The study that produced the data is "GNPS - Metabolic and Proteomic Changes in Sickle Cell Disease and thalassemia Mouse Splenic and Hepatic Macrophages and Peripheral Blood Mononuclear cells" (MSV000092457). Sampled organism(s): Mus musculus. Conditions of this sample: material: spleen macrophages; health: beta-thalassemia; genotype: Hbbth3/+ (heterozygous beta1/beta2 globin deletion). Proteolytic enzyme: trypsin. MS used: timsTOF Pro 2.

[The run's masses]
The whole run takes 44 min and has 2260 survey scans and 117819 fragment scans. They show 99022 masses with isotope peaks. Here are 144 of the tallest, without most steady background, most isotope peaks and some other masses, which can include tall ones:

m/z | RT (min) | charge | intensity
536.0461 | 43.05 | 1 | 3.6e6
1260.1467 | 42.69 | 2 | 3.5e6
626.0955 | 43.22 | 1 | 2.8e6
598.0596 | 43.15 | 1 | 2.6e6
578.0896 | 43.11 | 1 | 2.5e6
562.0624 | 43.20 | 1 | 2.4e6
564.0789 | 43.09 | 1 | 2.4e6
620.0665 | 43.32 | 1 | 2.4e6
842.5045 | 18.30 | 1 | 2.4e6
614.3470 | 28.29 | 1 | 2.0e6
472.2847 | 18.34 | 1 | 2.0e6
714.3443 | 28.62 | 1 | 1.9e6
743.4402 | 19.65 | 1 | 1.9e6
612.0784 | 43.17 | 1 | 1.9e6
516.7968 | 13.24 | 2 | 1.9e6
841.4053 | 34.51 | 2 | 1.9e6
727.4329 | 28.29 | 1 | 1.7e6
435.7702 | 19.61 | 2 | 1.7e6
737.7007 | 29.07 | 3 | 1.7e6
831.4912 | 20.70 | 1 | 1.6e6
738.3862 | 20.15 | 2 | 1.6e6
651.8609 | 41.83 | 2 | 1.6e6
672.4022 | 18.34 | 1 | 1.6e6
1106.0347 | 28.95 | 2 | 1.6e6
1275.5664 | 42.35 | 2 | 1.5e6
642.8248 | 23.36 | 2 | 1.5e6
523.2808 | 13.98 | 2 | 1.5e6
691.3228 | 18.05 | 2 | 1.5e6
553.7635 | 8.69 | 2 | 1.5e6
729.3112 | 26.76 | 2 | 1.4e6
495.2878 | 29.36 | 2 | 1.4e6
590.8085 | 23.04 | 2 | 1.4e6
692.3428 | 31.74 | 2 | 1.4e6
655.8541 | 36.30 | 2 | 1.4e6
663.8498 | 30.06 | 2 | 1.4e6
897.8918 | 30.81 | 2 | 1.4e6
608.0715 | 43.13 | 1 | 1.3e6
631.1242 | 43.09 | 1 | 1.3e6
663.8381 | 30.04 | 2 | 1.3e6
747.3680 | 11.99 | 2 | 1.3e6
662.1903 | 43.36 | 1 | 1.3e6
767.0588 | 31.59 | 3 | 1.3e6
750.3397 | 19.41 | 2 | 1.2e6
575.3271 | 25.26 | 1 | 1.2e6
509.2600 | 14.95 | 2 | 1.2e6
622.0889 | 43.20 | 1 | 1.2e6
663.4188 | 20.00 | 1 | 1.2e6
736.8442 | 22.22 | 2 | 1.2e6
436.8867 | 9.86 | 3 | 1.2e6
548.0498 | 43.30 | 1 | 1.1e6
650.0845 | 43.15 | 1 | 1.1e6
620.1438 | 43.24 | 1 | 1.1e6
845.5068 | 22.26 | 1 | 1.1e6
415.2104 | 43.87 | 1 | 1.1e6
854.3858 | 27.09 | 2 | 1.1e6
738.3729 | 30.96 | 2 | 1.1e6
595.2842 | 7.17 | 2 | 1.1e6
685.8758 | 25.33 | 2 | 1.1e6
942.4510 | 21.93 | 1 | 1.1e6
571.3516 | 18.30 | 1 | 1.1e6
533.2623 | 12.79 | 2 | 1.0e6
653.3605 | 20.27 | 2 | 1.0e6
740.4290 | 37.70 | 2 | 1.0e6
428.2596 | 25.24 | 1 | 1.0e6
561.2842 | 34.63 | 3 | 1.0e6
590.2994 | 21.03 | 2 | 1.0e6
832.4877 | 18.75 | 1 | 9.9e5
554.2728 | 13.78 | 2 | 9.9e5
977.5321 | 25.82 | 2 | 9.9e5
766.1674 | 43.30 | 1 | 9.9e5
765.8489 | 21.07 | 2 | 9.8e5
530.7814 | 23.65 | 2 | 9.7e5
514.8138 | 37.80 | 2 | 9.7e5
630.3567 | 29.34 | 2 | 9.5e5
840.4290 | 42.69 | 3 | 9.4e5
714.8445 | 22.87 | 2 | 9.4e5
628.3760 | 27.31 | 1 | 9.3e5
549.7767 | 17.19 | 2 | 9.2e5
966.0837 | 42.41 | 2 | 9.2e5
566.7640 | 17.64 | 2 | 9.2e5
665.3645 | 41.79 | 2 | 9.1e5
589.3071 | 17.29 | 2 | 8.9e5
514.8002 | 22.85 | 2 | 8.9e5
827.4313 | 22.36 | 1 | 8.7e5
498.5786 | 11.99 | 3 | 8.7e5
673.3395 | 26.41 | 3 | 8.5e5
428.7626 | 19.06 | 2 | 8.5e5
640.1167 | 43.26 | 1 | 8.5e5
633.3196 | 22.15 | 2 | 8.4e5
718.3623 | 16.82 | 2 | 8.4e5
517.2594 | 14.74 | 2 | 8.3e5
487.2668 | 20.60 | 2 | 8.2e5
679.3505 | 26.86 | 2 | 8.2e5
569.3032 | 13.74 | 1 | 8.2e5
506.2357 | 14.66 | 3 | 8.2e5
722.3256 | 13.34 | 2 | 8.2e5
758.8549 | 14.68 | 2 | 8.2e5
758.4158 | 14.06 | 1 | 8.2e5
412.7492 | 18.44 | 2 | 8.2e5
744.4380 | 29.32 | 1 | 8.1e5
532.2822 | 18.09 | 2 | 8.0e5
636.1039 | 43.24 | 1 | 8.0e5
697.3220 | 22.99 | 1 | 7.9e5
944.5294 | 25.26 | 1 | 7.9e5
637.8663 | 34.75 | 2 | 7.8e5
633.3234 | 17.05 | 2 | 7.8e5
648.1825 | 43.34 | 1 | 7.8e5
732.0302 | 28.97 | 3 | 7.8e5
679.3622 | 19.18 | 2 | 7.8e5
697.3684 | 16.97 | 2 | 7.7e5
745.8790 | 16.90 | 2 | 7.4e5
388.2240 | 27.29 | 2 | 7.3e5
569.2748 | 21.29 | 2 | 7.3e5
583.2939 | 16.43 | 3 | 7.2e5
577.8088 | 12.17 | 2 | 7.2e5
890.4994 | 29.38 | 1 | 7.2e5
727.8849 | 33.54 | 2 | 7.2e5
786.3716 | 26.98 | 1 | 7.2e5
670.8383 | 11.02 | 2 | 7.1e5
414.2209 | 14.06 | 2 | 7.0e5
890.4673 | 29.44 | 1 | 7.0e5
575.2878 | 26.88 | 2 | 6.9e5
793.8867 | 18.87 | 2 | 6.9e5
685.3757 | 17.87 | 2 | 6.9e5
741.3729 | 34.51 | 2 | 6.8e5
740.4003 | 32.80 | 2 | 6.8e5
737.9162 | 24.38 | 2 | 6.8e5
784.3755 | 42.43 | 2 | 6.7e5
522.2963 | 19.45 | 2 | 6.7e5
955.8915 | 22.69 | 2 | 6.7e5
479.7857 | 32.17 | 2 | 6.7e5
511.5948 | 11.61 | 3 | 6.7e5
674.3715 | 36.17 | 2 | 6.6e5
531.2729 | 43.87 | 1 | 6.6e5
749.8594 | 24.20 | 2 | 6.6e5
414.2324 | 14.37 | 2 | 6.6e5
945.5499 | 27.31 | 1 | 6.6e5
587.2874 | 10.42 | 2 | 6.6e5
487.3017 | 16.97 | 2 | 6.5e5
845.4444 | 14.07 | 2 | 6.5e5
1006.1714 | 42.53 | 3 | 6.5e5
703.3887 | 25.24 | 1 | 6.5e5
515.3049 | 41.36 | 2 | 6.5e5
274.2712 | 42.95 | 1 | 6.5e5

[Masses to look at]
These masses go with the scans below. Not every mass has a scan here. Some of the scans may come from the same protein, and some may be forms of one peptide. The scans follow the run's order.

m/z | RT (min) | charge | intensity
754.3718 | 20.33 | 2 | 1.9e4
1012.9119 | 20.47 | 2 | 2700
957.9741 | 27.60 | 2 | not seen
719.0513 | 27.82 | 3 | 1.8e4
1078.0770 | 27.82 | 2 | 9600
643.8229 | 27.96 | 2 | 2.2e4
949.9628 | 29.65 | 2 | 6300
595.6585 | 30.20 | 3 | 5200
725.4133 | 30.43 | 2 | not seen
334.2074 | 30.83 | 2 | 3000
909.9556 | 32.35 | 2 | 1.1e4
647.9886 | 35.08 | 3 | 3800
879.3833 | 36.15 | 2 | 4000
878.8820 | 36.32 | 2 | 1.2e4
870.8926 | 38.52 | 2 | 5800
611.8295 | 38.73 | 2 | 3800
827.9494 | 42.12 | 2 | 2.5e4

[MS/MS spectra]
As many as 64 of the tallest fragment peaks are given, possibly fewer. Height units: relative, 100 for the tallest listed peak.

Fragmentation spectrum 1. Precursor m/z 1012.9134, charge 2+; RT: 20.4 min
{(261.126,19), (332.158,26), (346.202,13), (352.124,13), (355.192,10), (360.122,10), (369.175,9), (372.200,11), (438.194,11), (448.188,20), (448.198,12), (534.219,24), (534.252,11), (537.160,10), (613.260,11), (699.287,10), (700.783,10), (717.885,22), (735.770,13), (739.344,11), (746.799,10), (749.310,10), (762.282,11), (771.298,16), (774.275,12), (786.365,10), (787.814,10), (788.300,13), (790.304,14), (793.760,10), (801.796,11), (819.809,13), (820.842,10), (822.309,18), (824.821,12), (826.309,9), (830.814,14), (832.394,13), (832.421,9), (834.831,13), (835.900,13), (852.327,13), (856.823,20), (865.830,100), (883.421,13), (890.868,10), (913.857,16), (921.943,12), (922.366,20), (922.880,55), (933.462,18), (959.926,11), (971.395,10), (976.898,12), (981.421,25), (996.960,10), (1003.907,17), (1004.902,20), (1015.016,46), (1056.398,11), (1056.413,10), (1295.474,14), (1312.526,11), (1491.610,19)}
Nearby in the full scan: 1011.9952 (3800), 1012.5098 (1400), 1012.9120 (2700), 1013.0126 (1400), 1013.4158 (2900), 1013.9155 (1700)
Matches:
* M(+15.99)LADSPPQDHSC(+57.02)C(+57.02)SGALY [more likely than not, 70%]
Labelled peaks:
  865.830 b16++
  332.158 b3+
  534.219 b5+
  922.366 b17++
  856.823 b16-H2O++
  261.126 b2+
  1491.610 y13+
  1003.907 precursor-H2O++
  913.857 b17-NH3++
  613.260 b6-H2O+
  438.194 internal PPQD
  801.796 b14++
  971.395 b9+

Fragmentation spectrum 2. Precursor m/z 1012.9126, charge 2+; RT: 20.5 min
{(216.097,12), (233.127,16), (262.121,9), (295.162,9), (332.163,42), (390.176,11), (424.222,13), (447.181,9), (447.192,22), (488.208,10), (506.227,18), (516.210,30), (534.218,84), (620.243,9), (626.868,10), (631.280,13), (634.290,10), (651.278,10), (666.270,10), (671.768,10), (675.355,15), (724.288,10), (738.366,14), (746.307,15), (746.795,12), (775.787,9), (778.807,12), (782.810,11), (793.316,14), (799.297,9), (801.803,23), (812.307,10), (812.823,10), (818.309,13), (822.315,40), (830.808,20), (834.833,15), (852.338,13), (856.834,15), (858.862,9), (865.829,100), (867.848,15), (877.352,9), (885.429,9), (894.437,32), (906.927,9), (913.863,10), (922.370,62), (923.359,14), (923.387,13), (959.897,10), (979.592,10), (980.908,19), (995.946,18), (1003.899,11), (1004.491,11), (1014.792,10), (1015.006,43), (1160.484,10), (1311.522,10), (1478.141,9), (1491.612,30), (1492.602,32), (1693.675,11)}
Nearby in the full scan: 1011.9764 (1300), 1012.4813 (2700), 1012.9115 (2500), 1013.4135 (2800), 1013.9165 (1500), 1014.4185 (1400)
Matches:
* M(+15.99)LADSPPQDHSC(+57.02)C(+57.02)SGALY [more likely than not, 70%]
Labelled peaks:
  865.829 b16++
  534.218 b5+
  922.370 b17++
  332.163 b3+
  1492.602 y13+ M+1
  516.210 b5-H2O+
  1491.612 y13+
  801.803 b14++
  447.192 b4+
  980.908 precursor-CH4SO++
  506.227 a5+
  233.127 a2+
  746.307 y13++
  856.834 b16-H2O++
  631.280 b6+
  216.097 internal SGA
  1003.899 precursor-H2O++
  1693.675 y15+
  812.307 y7-H2O+
  913.863 b17-NH3++
  295.162 y2+

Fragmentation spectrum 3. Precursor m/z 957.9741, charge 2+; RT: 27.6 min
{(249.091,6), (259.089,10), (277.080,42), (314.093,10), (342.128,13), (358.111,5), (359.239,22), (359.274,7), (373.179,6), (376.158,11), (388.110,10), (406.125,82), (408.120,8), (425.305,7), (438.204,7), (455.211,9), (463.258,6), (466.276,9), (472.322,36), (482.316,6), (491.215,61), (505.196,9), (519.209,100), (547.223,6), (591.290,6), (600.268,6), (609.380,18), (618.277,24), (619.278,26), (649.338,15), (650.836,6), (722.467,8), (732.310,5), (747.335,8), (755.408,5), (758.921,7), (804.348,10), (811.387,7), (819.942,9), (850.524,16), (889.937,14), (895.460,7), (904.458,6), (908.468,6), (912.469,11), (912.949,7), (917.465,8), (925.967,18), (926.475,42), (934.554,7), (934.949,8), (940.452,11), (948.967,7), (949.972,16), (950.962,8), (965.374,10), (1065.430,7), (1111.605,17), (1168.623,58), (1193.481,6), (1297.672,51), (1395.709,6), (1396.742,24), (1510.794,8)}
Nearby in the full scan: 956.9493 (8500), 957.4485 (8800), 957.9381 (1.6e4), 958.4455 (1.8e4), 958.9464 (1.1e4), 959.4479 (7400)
Matches:
* M(+15.99)EEIVEGC(+57.02)TGALHILAR [almost certain, 99%]
Labelled peaks:
  519.209 b4+
  406.125 b3+
  491.215 a4+
  1168.623 y11+
  1297.672 y12+
  277.080 b2+
  472.322 y4+
  1396.742 y13+
  618.277 b5+
  359.239 y3+
  609.380 y5+
  1111.605 y10+
  850.524 y8+
  649.338 y12++
  342.128 b3-CH4SO+
  804.348 b7+
  388.110 b3-H2O+
  455.211 b4-CH4SO+
  819.942 y15++
  747.335 b6+
  722.467 y6+
  1065.430 b9+
  934.554 y9-NH3+
  948.967 precursor-H2O++
  249.091 a2+
  600.268 b5-H2O+
  1193.481 b11+
  755.408 y14++

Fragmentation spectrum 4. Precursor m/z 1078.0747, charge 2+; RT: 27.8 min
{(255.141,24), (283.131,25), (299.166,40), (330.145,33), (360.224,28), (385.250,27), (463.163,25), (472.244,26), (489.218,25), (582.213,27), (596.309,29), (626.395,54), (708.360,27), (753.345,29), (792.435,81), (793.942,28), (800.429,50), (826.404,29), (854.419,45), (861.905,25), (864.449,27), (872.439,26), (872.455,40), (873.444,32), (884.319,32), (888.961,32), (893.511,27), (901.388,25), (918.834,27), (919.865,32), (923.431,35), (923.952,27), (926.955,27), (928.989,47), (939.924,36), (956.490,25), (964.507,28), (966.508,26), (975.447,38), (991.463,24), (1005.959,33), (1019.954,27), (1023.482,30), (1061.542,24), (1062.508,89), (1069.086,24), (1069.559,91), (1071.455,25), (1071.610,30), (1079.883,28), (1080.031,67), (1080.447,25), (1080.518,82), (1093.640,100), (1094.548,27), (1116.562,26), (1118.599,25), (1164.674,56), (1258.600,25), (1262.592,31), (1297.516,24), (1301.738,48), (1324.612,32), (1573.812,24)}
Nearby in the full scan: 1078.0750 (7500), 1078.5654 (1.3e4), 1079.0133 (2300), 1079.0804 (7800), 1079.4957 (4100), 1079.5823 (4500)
Matches:
* NLALC(+57.02)PANHAPLQEAAVIPR [highly likely, 90%]
Labelled peaks:
  1093.640 y10+
  1069.559 precursor-NH3++
  1062.508 b10+
  792.435 y15++
  1164.674 y11+
  626.395 y6+
  1301.738 y12+
  928.989 y17++
  854.419 b8+
  299.166 b3+
  872.455 y16++
  964.507 y18++
  385.250 y3+
  1069.086 precursor-H2O++
  255.141 y2-NH3+
  991.463 b9+

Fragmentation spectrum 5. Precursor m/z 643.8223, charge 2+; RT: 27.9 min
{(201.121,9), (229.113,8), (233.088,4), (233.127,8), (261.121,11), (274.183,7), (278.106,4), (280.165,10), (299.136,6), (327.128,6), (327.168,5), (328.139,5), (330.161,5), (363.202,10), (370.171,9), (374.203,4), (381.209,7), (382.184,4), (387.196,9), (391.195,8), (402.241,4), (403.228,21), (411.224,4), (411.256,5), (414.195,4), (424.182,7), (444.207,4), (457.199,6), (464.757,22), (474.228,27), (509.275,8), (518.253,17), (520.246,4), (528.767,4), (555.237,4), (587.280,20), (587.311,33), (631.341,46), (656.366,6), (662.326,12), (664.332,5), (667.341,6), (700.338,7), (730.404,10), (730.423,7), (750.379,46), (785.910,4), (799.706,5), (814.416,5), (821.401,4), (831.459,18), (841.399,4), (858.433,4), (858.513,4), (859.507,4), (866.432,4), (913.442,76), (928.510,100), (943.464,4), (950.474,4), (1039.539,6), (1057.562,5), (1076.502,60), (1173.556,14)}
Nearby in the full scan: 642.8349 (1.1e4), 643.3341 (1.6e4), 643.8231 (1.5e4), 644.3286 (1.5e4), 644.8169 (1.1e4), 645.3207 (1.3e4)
Matches:
* LPYYYLSPDR [almost certain, 99%]
Labelled peaks:
  913.442 y7+
  1076.502 y8+
  750.379 y6+
  587.311 y5+
  474.228 y4+
  587.280 y9++
  1173.556 y9+
  370.171 y3-NH3+
  387.196 y3+
  700.338 b5+
  457.199 y4-NH3+
  374.203 b3+

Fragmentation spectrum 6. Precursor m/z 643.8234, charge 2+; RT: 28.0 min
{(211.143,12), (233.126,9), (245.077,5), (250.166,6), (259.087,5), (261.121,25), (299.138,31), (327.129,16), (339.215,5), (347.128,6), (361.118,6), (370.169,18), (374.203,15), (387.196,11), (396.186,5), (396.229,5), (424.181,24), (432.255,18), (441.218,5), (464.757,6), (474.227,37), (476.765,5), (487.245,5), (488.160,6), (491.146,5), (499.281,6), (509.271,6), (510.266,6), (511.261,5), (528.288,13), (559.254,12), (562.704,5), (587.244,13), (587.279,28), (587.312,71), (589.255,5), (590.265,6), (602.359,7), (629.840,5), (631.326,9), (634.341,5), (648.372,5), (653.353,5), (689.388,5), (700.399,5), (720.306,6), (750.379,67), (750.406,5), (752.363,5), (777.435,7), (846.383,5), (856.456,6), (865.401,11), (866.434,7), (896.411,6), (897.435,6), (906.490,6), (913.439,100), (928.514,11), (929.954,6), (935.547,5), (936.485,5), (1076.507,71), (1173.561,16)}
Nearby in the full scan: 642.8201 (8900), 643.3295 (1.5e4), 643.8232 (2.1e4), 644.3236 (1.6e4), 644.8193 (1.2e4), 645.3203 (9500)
Same precursor as scan 5 and at about the same time. Shared peaks include that scan's y3+, y4+, y5+, y6+, y7+, y8+, y9+ and y9++.
Matches:
* LPYYYLSPDR [almost certain, 99%]
Labelled peaks:
  913.439 y7+
  587.312 y5+
  1076.507 y8+
  750.379 y6+
  474.227 y4+
  587.279 y9++
  261.121 internal PY
  424.181 internal PYY
  370.169 y3-NH3+
  1173.561 y9+
  374.203 b3+
  587.244 internal PYYY
  211.143 b2+
  387.196 y3+
  233.126 internal PY-CO
  896.411 y7-NH3+

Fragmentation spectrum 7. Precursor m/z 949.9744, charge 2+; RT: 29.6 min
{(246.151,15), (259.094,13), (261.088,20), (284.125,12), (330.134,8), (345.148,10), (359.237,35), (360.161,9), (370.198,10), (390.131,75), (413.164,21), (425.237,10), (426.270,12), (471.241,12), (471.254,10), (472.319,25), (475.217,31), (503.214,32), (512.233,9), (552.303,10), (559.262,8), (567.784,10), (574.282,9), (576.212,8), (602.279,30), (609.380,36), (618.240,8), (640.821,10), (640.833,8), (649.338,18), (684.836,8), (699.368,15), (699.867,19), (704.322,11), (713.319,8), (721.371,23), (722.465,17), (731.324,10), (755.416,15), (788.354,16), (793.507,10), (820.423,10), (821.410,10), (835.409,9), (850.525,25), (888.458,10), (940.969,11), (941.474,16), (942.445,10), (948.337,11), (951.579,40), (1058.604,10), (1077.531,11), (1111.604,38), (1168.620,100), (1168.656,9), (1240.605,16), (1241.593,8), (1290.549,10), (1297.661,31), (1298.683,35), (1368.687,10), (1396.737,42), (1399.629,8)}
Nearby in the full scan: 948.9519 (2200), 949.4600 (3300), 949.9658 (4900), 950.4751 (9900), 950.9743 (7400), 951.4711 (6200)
Compared with scan 3, this peptide measures about 16.00 Da lighter. Shared peaks include scan 3's y6+, y8+, y10+, y11+, y12+, y12++, y13+ and y14++. Moved by the same mass: that scan's b2+ to 261.088, b3+ to 390.131, b4+ to 503.214, b5+ to 602.279, b6+ to 731.324.
Matches:
* MEEIVEGC(+57.02)TGALHILAR [almost certain, 99%]
Labelled peaks:
  1168.620 y11+
  390.131 b3+
  1396.737 y13+
  951.579 y9+
  1111.604 y10+
  609.380 y5+
  359.237 y3+
  503.214 b4+
  475.217 a4+
  1297.661 y12+
  602.279 b5+
  850.525 y8+
  472.319 y4+
  261.088 b2+
  649.338 y12++
  722.465 y6+
  788.354 b7+
  941.474 precursor-NH3++
  755.416 y14++
  471.241 internal EEIV
  940.969 precursor-H2O++
  793.507 y7+
  731.324 b6+
  640.821 y12-NH3++
  1290.549 b12+
  713.319 b6-H2O+

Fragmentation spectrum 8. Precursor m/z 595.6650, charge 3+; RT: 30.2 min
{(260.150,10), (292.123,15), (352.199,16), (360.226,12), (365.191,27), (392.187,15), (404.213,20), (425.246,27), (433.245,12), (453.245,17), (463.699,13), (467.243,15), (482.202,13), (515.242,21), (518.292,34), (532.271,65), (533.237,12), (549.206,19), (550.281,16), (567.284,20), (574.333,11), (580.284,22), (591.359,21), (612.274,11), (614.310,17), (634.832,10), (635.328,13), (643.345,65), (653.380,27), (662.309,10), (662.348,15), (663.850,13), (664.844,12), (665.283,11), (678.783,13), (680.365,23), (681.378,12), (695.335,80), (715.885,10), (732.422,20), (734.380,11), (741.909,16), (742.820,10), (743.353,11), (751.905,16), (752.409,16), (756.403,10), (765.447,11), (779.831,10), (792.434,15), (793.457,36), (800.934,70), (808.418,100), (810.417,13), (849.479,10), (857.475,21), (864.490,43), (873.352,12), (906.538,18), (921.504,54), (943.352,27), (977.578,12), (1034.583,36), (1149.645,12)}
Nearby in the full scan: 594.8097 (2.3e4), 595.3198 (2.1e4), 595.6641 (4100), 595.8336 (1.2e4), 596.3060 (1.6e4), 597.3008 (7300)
Matches:
* AITTLHNLLLYQEGAK [almost certain, 99%]
Labelled peaks:
  808.418 y7+
  695.335 y6+
  800.934 y14++
  643.345 y11++
  532.271 y5+
  921.504 y8+
  864.490 b8+
  1034.583 y9+
  518.292 internal LLYQ
  365.191 internal LHN
  515.242 y5-NH3+
  857.475 y15++
  404.213 y4+
  453.245 internal TTLH
  352.199 internal TLH
  635.328 y11-NH3++ M+1
  977.578 b9+
  734.380 b7-NH3+
  634.832 y11-NH3++

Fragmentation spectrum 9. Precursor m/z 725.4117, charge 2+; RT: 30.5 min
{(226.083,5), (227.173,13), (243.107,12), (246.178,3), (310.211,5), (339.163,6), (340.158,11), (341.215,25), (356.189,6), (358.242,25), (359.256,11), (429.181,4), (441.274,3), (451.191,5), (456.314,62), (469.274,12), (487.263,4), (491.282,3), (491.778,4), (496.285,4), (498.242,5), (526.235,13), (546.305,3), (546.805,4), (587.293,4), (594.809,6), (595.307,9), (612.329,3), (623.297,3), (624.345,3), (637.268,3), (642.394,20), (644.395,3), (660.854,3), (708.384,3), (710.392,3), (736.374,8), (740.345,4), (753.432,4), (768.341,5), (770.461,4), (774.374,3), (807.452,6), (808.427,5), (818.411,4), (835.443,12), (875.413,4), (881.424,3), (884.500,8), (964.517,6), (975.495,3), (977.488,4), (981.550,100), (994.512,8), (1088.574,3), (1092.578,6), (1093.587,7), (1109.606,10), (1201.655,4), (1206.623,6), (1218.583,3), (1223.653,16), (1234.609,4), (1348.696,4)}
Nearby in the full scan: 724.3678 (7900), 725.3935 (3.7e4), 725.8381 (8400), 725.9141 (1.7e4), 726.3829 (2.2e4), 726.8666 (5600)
Matches:
* LLNQPNQWPLVK [almost certain, 99%]
Labelled peaks:
  981.550 y8+
  456.314 y4+
  341.215 b3+
  642.394 y5+
  1223.653 y10+
  526.235 internal PNQW
  227.173 b2+
  243.107 internal NQ
  469.274 b4+
  340.158 internal NQP
  1109.606 y9+
  736.374 internal PNQWPL
  994.512 b8+
  884.500 y7+
  1093.587 y9-NH3+ M+1
  964.517 y8-NH3+
  1092.578 y9-NH3+
  356.189 internal LNQ
  1206.623 y10-NH3+
  808.427 b7+
  310.211 internal PLV
  546.805 y9-NH3++
  753.432 y6-NH3+
  977.488 b8-NH3+
  770.461 y6+
  612.329 y10++
  491.282 y8++
  246.178 y2+

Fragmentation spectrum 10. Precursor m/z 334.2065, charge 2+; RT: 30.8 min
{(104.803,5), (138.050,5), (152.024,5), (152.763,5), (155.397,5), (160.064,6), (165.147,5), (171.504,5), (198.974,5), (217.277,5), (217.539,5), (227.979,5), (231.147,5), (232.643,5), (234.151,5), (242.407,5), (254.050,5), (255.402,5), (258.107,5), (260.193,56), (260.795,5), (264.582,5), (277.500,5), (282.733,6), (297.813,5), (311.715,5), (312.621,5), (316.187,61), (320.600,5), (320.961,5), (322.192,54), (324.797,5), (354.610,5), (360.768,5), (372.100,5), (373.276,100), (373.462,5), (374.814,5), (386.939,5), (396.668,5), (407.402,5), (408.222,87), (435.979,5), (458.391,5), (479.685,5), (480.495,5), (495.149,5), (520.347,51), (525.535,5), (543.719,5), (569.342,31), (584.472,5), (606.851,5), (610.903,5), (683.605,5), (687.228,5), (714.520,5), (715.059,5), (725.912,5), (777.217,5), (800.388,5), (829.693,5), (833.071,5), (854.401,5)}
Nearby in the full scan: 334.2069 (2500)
Matches: no peptide assigned

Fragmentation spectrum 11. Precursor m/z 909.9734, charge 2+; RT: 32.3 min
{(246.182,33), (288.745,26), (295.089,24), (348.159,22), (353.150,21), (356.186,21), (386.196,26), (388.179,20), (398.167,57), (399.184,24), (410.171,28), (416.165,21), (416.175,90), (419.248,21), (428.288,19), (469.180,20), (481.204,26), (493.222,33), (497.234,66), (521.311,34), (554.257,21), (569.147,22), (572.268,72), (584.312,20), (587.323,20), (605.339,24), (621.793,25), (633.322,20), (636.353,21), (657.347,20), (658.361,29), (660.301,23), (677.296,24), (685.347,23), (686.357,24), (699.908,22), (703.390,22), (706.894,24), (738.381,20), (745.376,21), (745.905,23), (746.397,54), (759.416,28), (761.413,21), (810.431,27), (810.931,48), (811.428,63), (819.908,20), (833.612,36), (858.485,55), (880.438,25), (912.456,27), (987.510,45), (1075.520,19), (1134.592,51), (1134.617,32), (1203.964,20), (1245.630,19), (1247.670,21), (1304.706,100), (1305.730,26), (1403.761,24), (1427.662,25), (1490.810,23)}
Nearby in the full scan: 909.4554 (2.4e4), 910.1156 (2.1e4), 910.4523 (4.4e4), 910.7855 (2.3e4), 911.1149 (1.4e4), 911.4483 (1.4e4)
Matches:
* AQESVGIFEVTHQFVK [almost certain, 99%]
Labelled peaks:
  1304.706 y11+
  416.175 b4+
  572.268 b6+
  497.234 b5-H2O+
  811.428 y14++ M+2
  398.167 b4-H2O+
  858.485 y7+
  1134.592 y9+
  810.931 y14++ M+1
  987.510 y8+
  521.311 y4+
  246.182 y2+
  658.361 y5+
  759.416 y6+
  810.431 y14++
  1403.761 y12+
  1490.810 y13+
  685.347 b7+
  745.905 y13++
  554.257 b6-H2O+
  1247.670 y10+

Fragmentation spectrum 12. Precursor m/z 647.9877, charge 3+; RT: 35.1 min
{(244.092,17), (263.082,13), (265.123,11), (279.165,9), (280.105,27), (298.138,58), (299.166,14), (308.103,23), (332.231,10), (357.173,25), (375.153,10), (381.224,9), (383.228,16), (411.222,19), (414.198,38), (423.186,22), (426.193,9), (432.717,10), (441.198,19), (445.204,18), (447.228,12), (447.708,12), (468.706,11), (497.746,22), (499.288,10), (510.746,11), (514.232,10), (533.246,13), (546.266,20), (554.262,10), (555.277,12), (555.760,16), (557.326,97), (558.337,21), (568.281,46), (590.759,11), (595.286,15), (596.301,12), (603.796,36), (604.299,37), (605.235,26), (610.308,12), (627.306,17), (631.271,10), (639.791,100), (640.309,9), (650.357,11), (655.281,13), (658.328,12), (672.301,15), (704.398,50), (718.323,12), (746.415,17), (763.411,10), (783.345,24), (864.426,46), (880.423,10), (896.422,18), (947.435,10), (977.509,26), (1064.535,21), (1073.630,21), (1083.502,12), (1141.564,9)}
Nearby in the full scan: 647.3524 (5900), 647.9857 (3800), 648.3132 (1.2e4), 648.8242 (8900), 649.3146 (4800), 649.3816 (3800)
Matches:
* AVQDLTYSSLC(+57.02)FPEAIK [highly likely, 90%]
Labelled peaks:
  557.326 y5+
  298.138 internal PEA
  704.398 y6+
  864.426 y7+
  414.198 b4+
  977.509 y8+
  357.173 internal QDL
  1064.535 y9+
  411.222 internal PEAI
  445.204 internal FPEA
  299.166 b3+
  610.308 b6-H2O+
  947.435 b9-H2O+
  432.717 y7++
  279.165 y5++

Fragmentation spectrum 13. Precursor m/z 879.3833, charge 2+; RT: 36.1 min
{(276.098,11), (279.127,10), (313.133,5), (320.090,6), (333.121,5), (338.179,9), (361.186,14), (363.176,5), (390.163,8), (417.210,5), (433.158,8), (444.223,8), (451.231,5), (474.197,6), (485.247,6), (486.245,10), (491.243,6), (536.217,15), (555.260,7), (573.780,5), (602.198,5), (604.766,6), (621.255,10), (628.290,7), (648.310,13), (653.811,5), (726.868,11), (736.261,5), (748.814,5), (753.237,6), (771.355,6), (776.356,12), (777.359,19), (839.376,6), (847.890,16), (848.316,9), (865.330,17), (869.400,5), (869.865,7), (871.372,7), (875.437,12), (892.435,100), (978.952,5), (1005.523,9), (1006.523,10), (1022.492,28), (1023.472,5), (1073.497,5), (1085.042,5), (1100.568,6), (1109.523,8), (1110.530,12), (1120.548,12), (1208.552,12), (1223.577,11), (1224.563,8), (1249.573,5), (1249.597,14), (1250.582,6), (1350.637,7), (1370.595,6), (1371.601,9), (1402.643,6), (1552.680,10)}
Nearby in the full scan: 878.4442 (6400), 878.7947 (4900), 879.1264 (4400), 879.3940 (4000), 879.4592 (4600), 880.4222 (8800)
Matches:
* GM(+15.99)DSTEDIPFYFYR as its M+1 isotope [almost certain, 99%]
Labelled peaks:
  892.435 y6+
  865.330 b8+
  1249.597 y9+
  648.310 y4+
  1120.548 y8+
  1552.680 y12+
  1006.523 y7+ M+1
  1005.523 y7+
  338.179 y2+
  433.158 internal DSTE
  869.865 precursor-H2O++
  555.260 internal PFYF
  1350.637 y10+
  485.247 y3+
  320.090 b3+

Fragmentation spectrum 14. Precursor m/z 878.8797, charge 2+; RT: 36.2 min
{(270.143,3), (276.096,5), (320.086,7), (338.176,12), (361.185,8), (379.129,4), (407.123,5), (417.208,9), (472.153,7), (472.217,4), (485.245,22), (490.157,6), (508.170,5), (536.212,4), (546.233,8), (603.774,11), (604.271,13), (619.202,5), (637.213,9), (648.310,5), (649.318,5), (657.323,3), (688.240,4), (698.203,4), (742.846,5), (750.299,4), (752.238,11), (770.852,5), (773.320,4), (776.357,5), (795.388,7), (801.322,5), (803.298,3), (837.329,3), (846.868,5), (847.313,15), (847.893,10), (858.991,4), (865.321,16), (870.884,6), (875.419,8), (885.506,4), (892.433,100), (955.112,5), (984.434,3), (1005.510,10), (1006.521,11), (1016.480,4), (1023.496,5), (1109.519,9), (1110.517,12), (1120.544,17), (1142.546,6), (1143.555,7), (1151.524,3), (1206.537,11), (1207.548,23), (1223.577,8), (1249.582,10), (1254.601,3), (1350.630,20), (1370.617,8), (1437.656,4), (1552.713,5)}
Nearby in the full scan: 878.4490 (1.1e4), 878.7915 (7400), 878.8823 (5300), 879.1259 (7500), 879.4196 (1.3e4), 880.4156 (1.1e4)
Matches:
* GM(+15.99)DSTEDIPFYFYR [almost certain, 99%]
Labelled peaks:
  892.433 y6+
  485.245 y3+
  1350.630 y10+
  1120.544 y8+
  865.321 b8+
  847.313 b8-H2O+
  338.176 y2+
  1006.521 y7+ M+1
  752.238 b7+
  1005.510 y7+
  1249.582 y9+
  637.213 b6+
  875.419 y6-NH3+
  795.388 y5+
  320.086 b3+
  490.157 b5-H2O+
  508.170 b5+
  407.123 b4+
  648.310 y4+
  1552.713 y12+
  619.202 b6-H2O+
  801.322 b8-CH4SO+
  379.129 a4+
  1437.656 y11+
  688.240 b7-CH4SO+
  837.329 a8+

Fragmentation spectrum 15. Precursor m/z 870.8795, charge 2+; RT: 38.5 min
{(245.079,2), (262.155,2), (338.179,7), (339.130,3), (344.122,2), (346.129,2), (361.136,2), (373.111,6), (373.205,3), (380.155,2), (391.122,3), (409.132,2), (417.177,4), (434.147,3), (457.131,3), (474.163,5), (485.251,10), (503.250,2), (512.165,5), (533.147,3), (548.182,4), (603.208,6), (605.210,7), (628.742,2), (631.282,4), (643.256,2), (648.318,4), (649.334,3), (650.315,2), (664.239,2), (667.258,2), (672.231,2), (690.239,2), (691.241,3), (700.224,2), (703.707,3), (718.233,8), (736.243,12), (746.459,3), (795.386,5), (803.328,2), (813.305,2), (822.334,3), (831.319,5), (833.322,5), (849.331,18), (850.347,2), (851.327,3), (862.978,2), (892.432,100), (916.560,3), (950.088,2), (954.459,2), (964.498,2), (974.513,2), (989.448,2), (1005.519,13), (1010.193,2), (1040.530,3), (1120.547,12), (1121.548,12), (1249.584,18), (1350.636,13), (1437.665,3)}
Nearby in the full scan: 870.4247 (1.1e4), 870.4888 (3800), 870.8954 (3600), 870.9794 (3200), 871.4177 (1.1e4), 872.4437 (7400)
Compared with scan 14, this peptide measures about 16.00 Da lighter. Recurring here: that scan's y4+, y5+, y6+, y7+, y8+, y9+, y10+ and y11+. Shifted by that mass: that scan's b4+ to 391.122, b7+ to 736.243, b8+ to 849.331.
Matches:
* GMDSTEDIPFYFYR [almost certain, 99%]
Labelled peaks:
  892.432 y6+
  1249.584 y9+
  849.331 b8+
  1350.636 y10+
  1005.519 y7+
  736.243 b7+
  1121.548 y8+ M+1
  1120.547 y8+
  485.251 y3+
  718.233 b7-H2O+
  338.179 y2+
  373.111 b4-H2O+
  603.208 b6-H2O+
  831.319 b8-H2O+
  795.386 y5+
  474.163 b5-H2O+
  648.318 y4+
  631.282 y4-NH3+
  1437.665 y11+
  391.122 b4+
  245.079 internal ED

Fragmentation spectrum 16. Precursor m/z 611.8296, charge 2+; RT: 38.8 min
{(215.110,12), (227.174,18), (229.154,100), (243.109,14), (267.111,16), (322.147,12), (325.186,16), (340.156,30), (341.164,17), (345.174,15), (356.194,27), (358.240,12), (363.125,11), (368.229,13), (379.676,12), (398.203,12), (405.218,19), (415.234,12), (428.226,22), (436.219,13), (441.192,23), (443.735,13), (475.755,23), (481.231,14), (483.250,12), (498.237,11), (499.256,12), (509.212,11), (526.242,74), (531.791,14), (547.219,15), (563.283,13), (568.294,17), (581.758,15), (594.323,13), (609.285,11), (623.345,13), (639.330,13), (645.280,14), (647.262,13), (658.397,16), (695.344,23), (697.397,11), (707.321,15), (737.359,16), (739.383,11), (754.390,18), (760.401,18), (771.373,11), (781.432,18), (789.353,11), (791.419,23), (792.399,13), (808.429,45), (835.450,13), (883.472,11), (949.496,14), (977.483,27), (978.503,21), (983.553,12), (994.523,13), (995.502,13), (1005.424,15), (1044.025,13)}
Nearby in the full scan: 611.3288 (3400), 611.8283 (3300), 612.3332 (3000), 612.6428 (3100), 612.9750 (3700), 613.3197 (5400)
Relative to scan 9, this peptide measures about 227.16 Da lighter. The peaks in common include that scan's b2+, b7+ and b8+. Moved by the same mass: that scan's y4+ to 229.154 (y2+ here), y5+ to 415.234 (y3+ here), y8+ to 754.390 (y6+ here).
Matches:
* LLNQPNQWPL [about even, 60%]
Labelled peaks:
  229.154 y2+
  526.242 internal PNQW
  808.429 b7+
  356.194 internal LNQ
  977.483 b8-NH3+
  791.419 b7-NH3+
  754.390 y6+
  227.174 b2+
  737.359 y6-NH3+
  994.523 b8+
  415.234 y3+

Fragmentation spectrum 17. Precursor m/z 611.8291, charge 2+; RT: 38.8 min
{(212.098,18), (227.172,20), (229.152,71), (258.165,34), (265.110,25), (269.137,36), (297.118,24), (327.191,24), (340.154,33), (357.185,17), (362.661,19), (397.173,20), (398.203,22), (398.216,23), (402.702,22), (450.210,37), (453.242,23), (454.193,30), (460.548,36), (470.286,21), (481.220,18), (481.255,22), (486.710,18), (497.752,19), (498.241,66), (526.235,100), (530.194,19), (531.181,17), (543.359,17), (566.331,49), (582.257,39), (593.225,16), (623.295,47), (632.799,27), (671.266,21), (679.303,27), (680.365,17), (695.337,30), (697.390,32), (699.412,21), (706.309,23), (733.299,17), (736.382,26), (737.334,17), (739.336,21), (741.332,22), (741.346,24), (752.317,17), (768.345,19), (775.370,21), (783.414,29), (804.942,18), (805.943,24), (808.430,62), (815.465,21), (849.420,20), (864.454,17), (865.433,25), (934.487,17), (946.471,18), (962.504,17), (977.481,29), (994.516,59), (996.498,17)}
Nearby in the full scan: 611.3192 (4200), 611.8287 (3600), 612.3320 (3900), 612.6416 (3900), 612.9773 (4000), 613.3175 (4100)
Relative to scan 9, this peptide measures about 227.17 Da lighter. Shared peaks include that scan's b2+, b7+ and b8+. Shifted by that mass: that scan's y4+ to 229.152 (y2+ here), y10+ to 996.498 (y8+ here).
Matches:
* LLNQPNQWPL [highly likely, 95%]
Labelled peaks:
  229.152 y2+
  808.430 b7+
  994.516 b8+
  566.331 b5+
  977.481 b8-NH3+
  865.433 y7-NH3+
  227.172 b2+
  680.365 b6+
  996.498 y8+

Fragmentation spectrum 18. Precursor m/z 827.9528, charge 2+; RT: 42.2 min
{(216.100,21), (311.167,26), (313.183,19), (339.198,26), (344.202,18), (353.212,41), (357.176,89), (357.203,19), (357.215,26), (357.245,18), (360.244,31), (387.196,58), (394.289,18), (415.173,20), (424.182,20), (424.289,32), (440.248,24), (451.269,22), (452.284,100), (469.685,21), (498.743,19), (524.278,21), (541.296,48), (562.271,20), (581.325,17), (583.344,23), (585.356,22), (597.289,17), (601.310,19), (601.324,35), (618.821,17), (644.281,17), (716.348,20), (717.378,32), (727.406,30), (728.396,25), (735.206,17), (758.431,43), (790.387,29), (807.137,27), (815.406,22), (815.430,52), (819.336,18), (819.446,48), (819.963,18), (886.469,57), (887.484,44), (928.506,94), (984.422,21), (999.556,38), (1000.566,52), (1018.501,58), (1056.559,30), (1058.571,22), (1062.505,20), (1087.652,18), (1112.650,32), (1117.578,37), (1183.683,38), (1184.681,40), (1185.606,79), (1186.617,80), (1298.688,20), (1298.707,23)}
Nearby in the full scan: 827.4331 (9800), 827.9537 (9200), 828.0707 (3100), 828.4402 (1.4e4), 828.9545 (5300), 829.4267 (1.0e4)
Matches:
* GVVTIEQIVDTLPDR [almost certain, 99%]
Labelled peaks:
  452.284 b5-H2O+
  928.506 y8+
  1186.617 y10+ M+1
  1185.606 y10+
  387.196 y3+
  815.430 y7+
  819.446 precursor-NH3++
  601.324 y5+
  727.406 b7+
  1056.559 y9+
  339.198 b4-H2O+
  357.215 b4+
  1298.688 y11+
  716.348 y6+
  581.325 b6-H2O+

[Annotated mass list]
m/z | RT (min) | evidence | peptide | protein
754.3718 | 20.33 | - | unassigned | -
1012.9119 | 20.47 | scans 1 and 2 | M(+15.99)LADSPPQDHSC(+57.02)C(+57.02)SGALY (uncertain) | Itih2, if the peptide is right
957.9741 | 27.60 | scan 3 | M(+15.99)EEIVEGC(+57.02)TGALHILAR | Jup (or a close relative)
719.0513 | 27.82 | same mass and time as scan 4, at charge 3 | NLALC(+57.02)PANHAPLQEAAVIPR | Jup
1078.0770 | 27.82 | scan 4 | NLALC(+57.02)PANHAPLQEAAVIPR | Jup
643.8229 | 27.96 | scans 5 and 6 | LPYYYLSPDR | Alox5
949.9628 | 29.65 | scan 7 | MEEIVEGC(+57.02)TGALHILAR | Jup (or a close relative)
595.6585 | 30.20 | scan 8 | AITTLHNLLLYQEGAK | Jup
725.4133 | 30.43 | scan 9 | LLNQPNQWPLVK | Jup
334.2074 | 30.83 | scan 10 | unassigned | -
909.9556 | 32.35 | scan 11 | AQESVGIFEVTHQFVK | Czib
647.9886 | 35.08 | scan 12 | AVQDLTYSSLC(+57.02)FPEAIK | Alox5
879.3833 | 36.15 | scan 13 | GM(+15.99)DSTEDIPFYFYR as its M+1 isotope | Alox5
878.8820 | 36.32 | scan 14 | GM(+15.99)DSTEDIPFYFYR | Alox5
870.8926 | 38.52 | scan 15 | GMDSTEDIPFYFYR | Alox5
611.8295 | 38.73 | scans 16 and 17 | LLNQPNQWPL | Jup
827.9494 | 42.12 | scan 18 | GVVTIEQIVDTLPDR | Alox5

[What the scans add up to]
- Scans 3, 4, 7, 8, 9 and 17: 5 peptides of Junction plakoglobin (Jup, Q02257). These scans cover residues 246-261, 488-499, 507-526 and 556-572 of its 745 residues. 1 of the peptides could also come from a close relative. Scan 16 may belong here too.
- Scans 5, 6, 12, 13, 14, 15 and 18: 4 peptides of Polyunsaturated fatty acid 5-lipoxygenase (Alox5, P48999). These scans cover residues 440-456, 459-472, 581-595 and 658-667 of its 674 residues.